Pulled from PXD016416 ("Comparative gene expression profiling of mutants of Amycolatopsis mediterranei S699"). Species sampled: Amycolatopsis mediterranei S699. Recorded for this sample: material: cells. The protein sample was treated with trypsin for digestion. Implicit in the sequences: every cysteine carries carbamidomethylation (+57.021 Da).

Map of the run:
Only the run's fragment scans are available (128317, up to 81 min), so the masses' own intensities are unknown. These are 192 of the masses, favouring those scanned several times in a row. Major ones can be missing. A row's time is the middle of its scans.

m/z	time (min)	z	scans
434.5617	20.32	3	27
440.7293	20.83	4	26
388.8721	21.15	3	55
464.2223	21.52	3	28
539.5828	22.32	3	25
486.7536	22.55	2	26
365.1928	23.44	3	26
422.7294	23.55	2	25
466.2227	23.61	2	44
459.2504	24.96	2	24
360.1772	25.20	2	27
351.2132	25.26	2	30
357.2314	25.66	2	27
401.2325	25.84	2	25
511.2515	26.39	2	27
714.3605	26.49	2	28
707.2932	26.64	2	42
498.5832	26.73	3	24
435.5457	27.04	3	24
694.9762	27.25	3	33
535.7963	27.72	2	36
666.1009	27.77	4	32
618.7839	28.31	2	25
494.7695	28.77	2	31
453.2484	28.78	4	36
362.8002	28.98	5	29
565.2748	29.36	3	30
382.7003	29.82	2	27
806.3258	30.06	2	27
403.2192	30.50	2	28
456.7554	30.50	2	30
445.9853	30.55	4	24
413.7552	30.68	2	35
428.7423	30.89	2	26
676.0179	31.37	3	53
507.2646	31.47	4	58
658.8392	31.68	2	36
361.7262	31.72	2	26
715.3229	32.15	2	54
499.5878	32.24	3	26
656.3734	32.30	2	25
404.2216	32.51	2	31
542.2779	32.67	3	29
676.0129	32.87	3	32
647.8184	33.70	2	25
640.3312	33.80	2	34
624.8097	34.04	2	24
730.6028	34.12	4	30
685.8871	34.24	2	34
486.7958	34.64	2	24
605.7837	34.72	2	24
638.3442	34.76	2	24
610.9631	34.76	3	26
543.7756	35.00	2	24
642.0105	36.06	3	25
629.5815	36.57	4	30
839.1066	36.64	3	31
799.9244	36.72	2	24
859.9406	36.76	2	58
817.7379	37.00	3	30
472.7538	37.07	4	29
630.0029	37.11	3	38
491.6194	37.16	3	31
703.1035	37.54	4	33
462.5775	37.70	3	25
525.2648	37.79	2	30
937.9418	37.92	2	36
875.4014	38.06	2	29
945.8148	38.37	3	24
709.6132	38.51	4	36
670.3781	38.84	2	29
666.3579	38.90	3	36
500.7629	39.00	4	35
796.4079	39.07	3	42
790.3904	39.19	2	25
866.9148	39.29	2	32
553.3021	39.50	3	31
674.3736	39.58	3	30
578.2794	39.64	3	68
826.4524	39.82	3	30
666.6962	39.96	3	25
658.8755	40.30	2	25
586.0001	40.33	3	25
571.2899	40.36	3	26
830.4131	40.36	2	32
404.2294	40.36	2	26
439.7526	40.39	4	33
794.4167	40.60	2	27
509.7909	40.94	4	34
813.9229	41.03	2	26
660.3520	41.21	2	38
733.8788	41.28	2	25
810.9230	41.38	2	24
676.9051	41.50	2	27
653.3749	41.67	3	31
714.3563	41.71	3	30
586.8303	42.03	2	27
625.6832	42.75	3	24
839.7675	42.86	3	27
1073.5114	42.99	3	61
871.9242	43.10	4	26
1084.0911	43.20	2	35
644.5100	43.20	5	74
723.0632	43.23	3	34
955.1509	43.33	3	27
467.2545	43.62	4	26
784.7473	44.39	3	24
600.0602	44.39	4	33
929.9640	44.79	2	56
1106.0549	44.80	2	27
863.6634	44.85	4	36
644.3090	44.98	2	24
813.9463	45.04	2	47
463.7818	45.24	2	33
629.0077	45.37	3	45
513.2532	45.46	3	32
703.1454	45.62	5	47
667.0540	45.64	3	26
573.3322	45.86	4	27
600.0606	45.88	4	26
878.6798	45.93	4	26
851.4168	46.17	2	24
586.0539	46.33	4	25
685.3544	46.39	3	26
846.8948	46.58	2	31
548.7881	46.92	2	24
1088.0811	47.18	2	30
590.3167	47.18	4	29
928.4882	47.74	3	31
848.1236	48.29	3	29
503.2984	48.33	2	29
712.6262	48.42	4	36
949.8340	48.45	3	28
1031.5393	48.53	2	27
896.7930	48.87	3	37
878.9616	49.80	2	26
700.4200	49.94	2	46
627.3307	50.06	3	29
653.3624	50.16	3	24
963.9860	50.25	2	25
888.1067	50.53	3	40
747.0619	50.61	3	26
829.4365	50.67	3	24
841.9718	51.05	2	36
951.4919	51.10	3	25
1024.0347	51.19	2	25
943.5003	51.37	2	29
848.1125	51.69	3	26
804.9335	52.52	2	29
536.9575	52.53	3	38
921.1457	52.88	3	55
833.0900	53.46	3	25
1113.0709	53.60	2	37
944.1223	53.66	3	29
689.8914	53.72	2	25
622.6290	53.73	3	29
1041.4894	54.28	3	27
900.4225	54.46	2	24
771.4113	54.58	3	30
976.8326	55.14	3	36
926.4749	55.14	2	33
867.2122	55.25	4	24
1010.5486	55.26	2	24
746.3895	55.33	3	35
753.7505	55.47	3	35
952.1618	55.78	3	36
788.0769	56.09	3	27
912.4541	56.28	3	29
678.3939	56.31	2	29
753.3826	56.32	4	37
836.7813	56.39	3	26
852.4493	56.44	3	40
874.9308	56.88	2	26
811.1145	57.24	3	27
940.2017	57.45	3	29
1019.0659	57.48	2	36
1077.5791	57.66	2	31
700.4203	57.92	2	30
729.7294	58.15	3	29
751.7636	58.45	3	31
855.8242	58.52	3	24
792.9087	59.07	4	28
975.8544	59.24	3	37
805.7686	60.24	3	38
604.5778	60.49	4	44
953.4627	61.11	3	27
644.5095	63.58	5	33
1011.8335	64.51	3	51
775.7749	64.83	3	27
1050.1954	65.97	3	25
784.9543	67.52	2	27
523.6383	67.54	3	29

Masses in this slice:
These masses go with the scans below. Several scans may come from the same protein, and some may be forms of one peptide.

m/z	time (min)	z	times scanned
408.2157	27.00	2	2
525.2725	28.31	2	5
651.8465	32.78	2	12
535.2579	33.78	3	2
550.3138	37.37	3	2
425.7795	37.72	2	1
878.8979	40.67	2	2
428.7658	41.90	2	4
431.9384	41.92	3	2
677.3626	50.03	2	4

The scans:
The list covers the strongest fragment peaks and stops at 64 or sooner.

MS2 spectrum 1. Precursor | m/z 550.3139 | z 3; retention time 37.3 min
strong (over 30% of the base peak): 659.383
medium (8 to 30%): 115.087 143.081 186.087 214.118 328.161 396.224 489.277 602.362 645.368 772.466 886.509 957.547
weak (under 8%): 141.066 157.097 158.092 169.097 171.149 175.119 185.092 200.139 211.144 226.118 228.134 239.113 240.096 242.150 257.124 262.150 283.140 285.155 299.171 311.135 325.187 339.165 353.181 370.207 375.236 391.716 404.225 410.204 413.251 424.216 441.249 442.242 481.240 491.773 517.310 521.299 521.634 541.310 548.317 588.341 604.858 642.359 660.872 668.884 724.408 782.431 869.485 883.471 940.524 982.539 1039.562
What each peak is:
  175.12 y(1)
  404.23 y(4)
  517.31 y(5)
  588.34 y(6)
  645.37 y(7)
  782.43 y(8)
  391.72 y(8)^2+
  883.47 y(9)
  442.24 y(9)^2+
  982.54 y(10)
  491.77 y(10)^2+
  548.32 y(11)^2+
  604.86 y(12)^2+
  668.88 y(13)^2+
  521.30 y(15)^3+
  185.09 b(2)
  158.09 y(1)-NH3
  724.41 y(14)-NH3^2+
  157.10 a(2)
  285.16 a(3)
  521.63 y(15)^3+ iso1
Likeliest peptide: SPQQLLVTHGALAGTR
Confidence: 90%
Next best: none close
Apparently also in the isolation window: AAANLGINLSR/2 at m/z 550.31, with b(2) 143.08, b(3) 214.12, y(2) 262.15, b(4) 328.16, y(3) 375.24, y(4) 489.28, y(5) 602.36, y(6) 659.38, y(7) 772.47, y(8) 886.51, y(9) 957.55

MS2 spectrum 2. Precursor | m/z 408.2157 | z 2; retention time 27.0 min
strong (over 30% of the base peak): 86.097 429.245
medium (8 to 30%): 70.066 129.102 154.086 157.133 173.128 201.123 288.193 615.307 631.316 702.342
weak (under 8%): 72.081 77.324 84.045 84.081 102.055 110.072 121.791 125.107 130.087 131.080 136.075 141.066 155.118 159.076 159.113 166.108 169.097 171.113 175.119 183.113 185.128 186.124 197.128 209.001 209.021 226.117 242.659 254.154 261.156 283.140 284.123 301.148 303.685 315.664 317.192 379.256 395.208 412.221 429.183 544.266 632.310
What each peak is:
  261.16 y(2)
  429.25 y(4)
  544.27 y(5)
  615.31 y(6)
  702.34 y(7)
  201.12 b(2)
  129.10 y(1)-H2O
  130.09 y(1)-NH3
  412.22 y(4)-NH3
  183.11 b(2)-H2O
  173.13 a(2)
  131.08 int(SA-CO)
  141.07 int(SA-H2O)
  159.08 int(SA)
  169.10 int(PA)
  283.14 int(PAN)
  284.12 int(ADP)
  70.07 Imm-P
  84.08 Imm-K-NH3
  86.10 Imm-L/I
Likeliest peptide: LSADPANK
Confidence: 99%
Next best: none close

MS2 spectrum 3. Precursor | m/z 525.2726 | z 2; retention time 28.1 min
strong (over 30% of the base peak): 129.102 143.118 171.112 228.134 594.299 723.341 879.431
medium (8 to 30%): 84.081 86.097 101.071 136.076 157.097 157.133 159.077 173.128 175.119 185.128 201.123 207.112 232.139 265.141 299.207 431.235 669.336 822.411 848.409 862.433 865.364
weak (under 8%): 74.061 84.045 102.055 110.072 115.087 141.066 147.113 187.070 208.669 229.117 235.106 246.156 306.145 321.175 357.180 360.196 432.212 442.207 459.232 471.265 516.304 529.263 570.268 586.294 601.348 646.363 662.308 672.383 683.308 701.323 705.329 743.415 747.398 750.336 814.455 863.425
What each peak is:
  175.12 y(1)
  232.14 y(2)
  360.20 y(3)
  431.24 y(4)
  594.30 y(5)
  723.34 y(6)
  822.41 y(7)
  879.43 y(8)
  171.11 b(2)
  228.13 b(3)
  705.33 y(6)-H2O
  143.12 a(2)
  129.10 int(VG-CO)
  157.10 int(VG)
  201.12 int(VE-CO)
  207.11 int(YA-CO)
  229.12 int(VE)
  235.11 int(YA)
  84.05 Imm-E-H2O
  101.07 Imm-Q
  102.06 Imm-E
  136.08 Imm-Y
Likeliest peptide: AVGVEYAQGR
Confidence: 99%
Next best: none close

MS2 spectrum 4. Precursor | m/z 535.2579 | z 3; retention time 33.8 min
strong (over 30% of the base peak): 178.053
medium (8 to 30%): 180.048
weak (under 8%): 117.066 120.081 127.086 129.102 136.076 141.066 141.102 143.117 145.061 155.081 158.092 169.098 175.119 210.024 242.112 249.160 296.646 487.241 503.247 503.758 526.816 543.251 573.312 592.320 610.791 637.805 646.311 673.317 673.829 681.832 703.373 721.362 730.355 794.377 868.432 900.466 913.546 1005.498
What each peak is:
  175.12 y(1)
  592.32 y(6)
  721.36 y(7)
  868.43 y(8)
  1005.50 y(9)
  503.25 y(9)^2+
  610.79 y(11)^2+
  646.31 y(12)^2+
  681.83 y(13)^2+
  730.36 y(14)^2+
  487.24 y(14)^3+
  145.06 b(2)
  242.11 b(3)
  158.09 y(1)-NH3
  637.81 y(12)-NH3^2+
  673.32 y(13)-NH3^2+
  117.07 a(2)
  120.08 Imm-F
Likeliest peptide: SGPAATNHFEGGGFVR
Confidence: 99%
Next best: none close

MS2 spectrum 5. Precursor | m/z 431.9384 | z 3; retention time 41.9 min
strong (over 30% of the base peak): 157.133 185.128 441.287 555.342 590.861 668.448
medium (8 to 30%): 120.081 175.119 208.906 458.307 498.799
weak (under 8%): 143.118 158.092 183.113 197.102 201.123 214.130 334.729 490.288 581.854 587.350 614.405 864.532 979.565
What each peak is:
  175.12 y(1)
  458.31 y(4)
  668.45 y(6)
  334.73 y(6)^2+
  441.29 y(8)^2+
  498.80 y(9)^2+
  555.34 y(10)^2+
  590.86 y(11)^2+
  185.13 b(2)
  158.09 y(1)-NH3
  214.13 y(2)-H2O
  864.53 y(8)-NH3
  979.57 y(9)-NH3
  490.29 y(9)-NH3^2+
  581.85 y(11)-H2O^2+
  157.13 a(2)
Likeliest peptide: IALDGRPILIGR
Confidence: 99%
Next best: none close

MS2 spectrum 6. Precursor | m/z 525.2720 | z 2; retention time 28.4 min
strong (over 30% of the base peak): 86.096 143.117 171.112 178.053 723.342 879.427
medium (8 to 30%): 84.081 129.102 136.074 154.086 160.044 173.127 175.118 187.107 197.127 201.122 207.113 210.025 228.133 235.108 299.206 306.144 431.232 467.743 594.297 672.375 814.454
Same precursor as scan 3 and at about the same time. The peaks in common include scan 3's b(2), b(3), y(1), y(4), y(5), y(6) and y(8).
What each peak is:
  175.12 y(1)
  431.23 y(4)
  594.30 y(5)
  723.34 y(6)
  879.43 y(8)
  171.11 b(2)
  228.13 b(3)
  143.12 a(2)
  207.11 int(YA-CO)
  235.11 int(YA)
  136.07 Imm-Y
Likeliest peptide: AVGVEYAQGR
Confidence: 99%
Next best: none close

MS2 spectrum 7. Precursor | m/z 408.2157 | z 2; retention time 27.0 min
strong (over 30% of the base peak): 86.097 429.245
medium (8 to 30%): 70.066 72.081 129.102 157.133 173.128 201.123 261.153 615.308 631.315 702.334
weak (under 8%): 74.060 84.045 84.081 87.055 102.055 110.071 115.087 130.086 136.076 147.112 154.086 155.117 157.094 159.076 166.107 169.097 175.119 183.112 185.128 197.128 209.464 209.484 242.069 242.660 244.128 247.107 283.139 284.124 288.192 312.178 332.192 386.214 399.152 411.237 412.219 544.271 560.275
Same precursor as scan 2 and at about the same time. Recurring here: scan 2's b(2), y(2), y(4), y(5), y(6) and y(7).
What each peak is:
  147.11 y(1)
  261.15 y(2)
  332.19 y(3)
  429.25 y(4)
  544.27 y(5)
  615.31 y(6)
  702.33 y(7)
  201.12 b(2)
  129.10 y(1)-H2O
  130.09 y(1)-NH3
  244.13 y(2)-NH3
  411.24 y(4)-H2O
  412.22 y(4)-NH3
  183.11 b(2)-H2O
  173.13 a(2)
  159.08 int(SA)
  169.10 int(PA)
  283.14 int(PAN)
  284.12 int(ADP)
  70.07 Imm-P
  84.08 Imm-K-NH3
  86.10 Imm-L/I
  87.06 Imm-N
Likeliest peptide: LSADPANK
Confidence: 99%
Next best: none close

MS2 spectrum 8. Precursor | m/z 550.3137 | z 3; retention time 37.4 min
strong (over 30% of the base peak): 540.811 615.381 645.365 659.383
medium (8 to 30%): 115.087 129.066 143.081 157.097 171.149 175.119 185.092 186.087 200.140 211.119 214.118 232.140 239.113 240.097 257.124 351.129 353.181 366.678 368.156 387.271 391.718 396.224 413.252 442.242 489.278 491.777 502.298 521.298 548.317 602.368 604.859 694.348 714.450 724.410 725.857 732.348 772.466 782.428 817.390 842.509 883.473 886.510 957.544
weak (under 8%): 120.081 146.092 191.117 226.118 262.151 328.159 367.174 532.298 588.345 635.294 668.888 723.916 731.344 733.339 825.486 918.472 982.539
The same precursor as scan 1 and at about the same time. Shared peaks include that scan's y(9), y(9)^2+, y(10), y(10)^2+, y(11)^2+, y(12)^2+, y(13)^2+ and y(15)^3+.
What each peak is:
  175.12 y(1)
  588.35 y(6)
  645.37 y(7)
  782.43 y(8)
  391.72 y(8)^2+
  883.47 y(9)
  442.24 y(9)^2+
  982.54 y(10)
  491.78 y(10)^2+
  548.32 y(11)^2+
  604.86 y(12)^2+
  668.89 y(13)^2+
  521.30 y(15)^3+
  185.09 b(2)
  723.92 y(14)-H2O^2+
  724.41 y(14)-NH3^2+
  157.10 a(2)
  367.17 int(THGA)
Likeliest peptide: SPQQLLVTHGALAGTR
Confidence: 90%
Next best: none close
Apparently also in the isolation window: AAANLGINLSR/2 at m/z 550.31, with b(2) 143.08, b(3) 214.12, y(2) 262.15, b(4) 328.16, y(4) 489.28, y(6) 659.38, y(7) 772.47, y(8) 886.51, y(9) 957.54

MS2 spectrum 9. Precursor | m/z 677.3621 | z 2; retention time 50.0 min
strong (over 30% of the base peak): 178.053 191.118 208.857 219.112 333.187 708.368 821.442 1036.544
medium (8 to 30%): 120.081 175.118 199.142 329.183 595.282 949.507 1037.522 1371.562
What each peak is:
  175.12 y(1)
  333.19 y(3)
  595.28 y(5)
  708.37 y(6)
  821.44 y(7)
  949.51 y(8)
  1036.54 y(9)
  219.11 b(2)
  191.12 a(2)
  329.18 int(SQI)
  120.08 Imm-F
Likeliest peptide: AFVSQILFDGTR
Confidence: 99%
Next best: none close

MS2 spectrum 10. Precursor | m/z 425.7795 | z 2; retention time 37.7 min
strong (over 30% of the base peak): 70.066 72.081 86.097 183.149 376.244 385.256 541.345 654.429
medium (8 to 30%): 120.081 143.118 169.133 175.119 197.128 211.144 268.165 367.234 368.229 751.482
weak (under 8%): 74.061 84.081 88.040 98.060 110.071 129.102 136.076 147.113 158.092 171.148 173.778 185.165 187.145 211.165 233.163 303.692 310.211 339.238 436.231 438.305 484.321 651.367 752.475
What each peak is:
  175.12 y(1)
  385.26 y(3)
  484.32 y(4)
  541.35 y(5)
  654.43 y(6)
  751.48 y(7)
  376.24 y(7)^2+
  197.13 b(2)
  310.21 b(3)
  367.23 b(4)
  158.09 y(1)-NH3
  368.23 y(3)-NH3
  169.13 a(2)
  339.24 a(4)
  183.15 int(PL-CO)
  211.14 int(PL)
  268.17 int(PLG)
  70.07 Imm-P
  72.08 Imm-V
  86.10 Imm-L/I
Likeliest peptide: VPLGVPIR
Confidence: 99%
Next best: none close

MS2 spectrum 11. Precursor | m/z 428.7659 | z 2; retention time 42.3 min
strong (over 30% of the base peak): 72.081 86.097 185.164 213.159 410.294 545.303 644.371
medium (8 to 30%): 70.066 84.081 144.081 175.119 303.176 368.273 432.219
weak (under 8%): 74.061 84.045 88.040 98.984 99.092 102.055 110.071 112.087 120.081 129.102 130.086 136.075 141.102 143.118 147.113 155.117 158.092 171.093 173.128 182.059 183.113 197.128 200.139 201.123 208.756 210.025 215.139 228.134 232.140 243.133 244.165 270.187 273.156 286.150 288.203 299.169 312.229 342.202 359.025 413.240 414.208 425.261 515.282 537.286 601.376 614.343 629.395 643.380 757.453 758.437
What each peak is:
  175.12 y(1)
  232.14 y(2)
  303.18 y(3)
  432.22 y(4)
  545.30 y(5)
  273.16 y(5)^2+
  644.37 y(6)
  757.45 y(7)
  213.16 b(2)
  312.23 b(3)
  158.09 y(1)-NH3
  286.15 y(3)-NH3
  414.21 y(4)-H2O
  185.16 a(2)
  215.14 int(LE-CO)
  243.13 int(LE)
  342.20 int(VLE)
  413.24 int(VLEA)
  72.08 Imm-V
  84.05 Imm-E-H2O
  86.10 Imm-L/I
  102.06 Imm-E
  112.09 Imm-R-NH3
Likeliest peptide: VLVLEAGR
Confidence: 99%
Next best: none close

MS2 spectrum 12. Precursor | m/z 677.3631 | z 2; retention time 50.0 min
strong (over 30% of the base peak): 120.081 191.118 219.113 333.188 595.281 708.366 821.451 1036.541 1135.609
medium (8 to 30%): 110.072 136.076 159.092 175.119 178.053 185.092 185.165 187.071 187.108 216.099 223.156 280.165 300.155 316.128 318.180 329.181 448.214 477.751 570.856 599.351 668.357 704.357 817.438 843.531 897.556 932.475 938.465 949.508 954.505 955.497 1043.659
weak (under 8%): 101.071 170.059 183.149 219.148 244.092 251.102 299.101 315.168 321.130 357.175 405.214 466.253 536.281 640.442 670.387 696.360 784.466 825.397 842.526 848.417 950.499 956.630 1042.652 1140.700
The same precursor as scan 9 and at about the same time. Shared peaks include that scan's b(2), y(1), y(3), y(5), y(6), y(7), y(8) and y(9).
What each peak is:
  175.12 y(1)
  333.19 y(3)
  448.21 y(4)
  595.28 y(5)
  708.37 y(6)
  821.45 y(7)
  949.51 y(8)
  1036.54 y(9)
  1135.61 y(10)
  219.11 b(2)
  318.18 b(3)
  405.21 b(4)
  932.48 y(8)-NH3
  466.25 y(8)-H2O^2+
  191.12 a(2)
  668.36 parent-H2O^2+
  187.11 int(VS)
  216.10 int(SQ)
  315.17 int(VSQ)
  329.18 int(SQI)
  101.07 Imm-Q
  120.08 Imm-F
Likeliest peptide: AFVSQILFDGTR
Confidence: 99%
Next best: none close
Apparently also in the isolation window: AGDLVLLAGPLGAGK/2 at m/z 676.40, with b(3) 244.09, b(4) 357.18, y(7) 599.35, y(8) 670.39

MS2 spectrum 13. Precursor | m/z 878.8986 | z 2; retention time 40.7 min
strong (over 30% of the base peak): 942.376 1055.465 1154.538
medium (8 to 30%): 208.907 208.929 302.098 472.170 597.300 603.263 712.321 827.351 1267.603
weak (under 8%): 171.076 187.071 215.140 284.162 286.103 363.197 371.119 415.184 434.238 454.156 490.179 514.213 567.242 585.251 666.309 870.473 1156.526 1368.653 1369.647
What each peak is:
  363.20 y(3)
  434.24 y(4)
  597.30 y(5)
  712.32 y(6)
  827.35 y(7)
  942.38 y(8)
  1055.47 y(9)
  1154.54 y(10)
  1267.60 y(11)
  1368.65 y(12)
  187.07 b(2)
  302.10 b(3)
  490.18 b(5)
  603.26 b(6)
  371.12 b(4)-H2O
  472.17 b(5)-H2O
  585.25 b(6)-H2O
  215.14 int(TL)
  1369.65 y(12) iso1
Likeliest peptide: ADDSTLVLDDDYASTR
Confidence: 99%
Next best: none close

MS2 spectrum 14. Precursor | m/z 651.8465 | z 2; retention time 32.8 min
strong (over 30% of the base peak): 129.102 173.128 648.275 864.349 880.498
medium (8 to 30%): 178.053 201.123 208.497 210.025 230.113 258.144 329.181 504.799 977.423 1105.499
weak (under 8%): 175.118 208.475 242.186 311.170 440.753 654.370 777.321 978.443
What each peak is: none made
Likeliest peptide: no confident match

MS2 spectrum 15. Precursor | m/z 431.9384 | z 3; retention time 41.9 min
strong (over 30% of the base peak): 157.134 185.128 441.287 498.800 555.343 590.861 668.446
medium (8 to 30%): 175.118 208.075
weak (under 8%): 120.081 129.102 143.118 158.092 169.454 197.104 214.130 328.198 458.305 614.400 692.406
The same precursor as scan 5 and at about the same time. Recurring here: scan 5's b(2), y(1), y(4), y(6), y(8)^2+, y(9)^2+, y(10)^2+ and y(11)^2+.
What each peak is:
  175.12 y(1)
  458.31 y(4)
  668.45 y(6)
  441.29 y(8)^2+
  498.80 y(9)^2+
  555.34 y(10)^2+
  590.86 y(11)^2+
  185.13 b(2)
  158.09 y(1)-NH3
  214.13 y(2)-H2O
  328.20 y(3)-NH3
  157.13 a(2)
Likeliest peptide: IALDGRPILIGR
Confidence: 99%
Next best: none close

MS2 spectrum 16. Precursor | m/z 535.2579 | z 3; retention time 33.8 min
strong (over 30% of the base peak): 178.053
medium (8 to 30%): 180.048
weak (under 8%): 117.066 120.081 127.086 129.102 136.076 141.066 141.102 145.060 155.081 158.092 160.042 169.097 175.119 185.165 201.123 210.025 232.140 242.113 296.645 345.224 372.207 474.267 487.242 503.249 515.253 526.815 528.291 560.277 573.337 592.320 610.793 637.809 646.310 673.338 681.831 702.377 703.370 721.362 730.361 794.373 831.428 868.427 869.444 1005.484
Same precursor as scan 4 and at about the same time. Recurring here: scan 4's y(8), y(9), y(9)^2+, y(11)^2+, y(12)^2+, y(13)^2+, y(14)^2+ and y(14)^3+.
What each peak is:
  175.12 y(1)
  592.32 y(6)
  721.36 y(7)
  868.43 y(8)
  1005.48 y(9)
  503.25 y(9)^2+
  610.79 y(11)^2+
  646.31 y(12)^2+
  681.83 y(13)^2+
  730.36 y(14)^2+
  487.24 y(14)^3+
  145.06 b(2)
  242.11 b(3)
  158.09 y(1)-NH3
  117.07 a(2)
  120.08 Imm-F
Likeliest peptide: SGPAATNHFEGGGFVR
Confidence: 99%
Next best: none close

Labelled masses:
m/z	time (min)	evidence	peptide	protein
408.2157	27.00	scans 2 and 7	LSADPANK	Choline dehydrogenase (A0A9R0P4W6)
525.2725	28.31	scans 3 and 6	AVGVEYAQGR	Choline dehydrogenase (A0A9R0P4W6)
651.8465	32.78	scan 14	unlabelled	-
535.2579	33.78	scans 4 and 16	SGPAATNHFEGGGFVR	Choline dehydrogenase (A0A9R0P4W6)
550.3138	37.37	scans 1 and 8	SPQQLLVTHGALAGTR	FHA domain-containing protein (A0A9R0NQ45)
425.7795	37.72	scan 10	VPLGVPIR	FHA domain-containing protein (A0A9R0NQ45)
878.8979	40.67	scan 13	ADDSTLVLDDDYASTR	FHA domain-containing protein (A0A9R0NQ45)
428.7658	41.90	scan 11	VLVLEAGR	Choline dehydrogenase (A0A9R0P4W6)
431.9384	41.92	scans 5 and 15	IALDGRPILIGR	FHA domain-containing protein (A0A9R0NQ45)
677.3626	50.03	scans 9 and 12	AFVSQILFDGTR	Choline dehydrogenase (A0A9R0P4W6)

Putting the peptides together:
- Scans 1, 5, 8, 10, 13 and 15: 4 peptides of FHA domain-containing protein (RAM_00280, A0A9R0NQ45). These scans cover residues 48-91 and 126-133 of its 143 residues.
- Scans 2, 3, 4, 6, 7, 9, 11, 12 and 16: 5 peptides of Choline dehydrogenase (RAM_38845, A0A9R0P4W6). These scans cover residues 24-39, 223-244 and 336-351 of its 552 residues.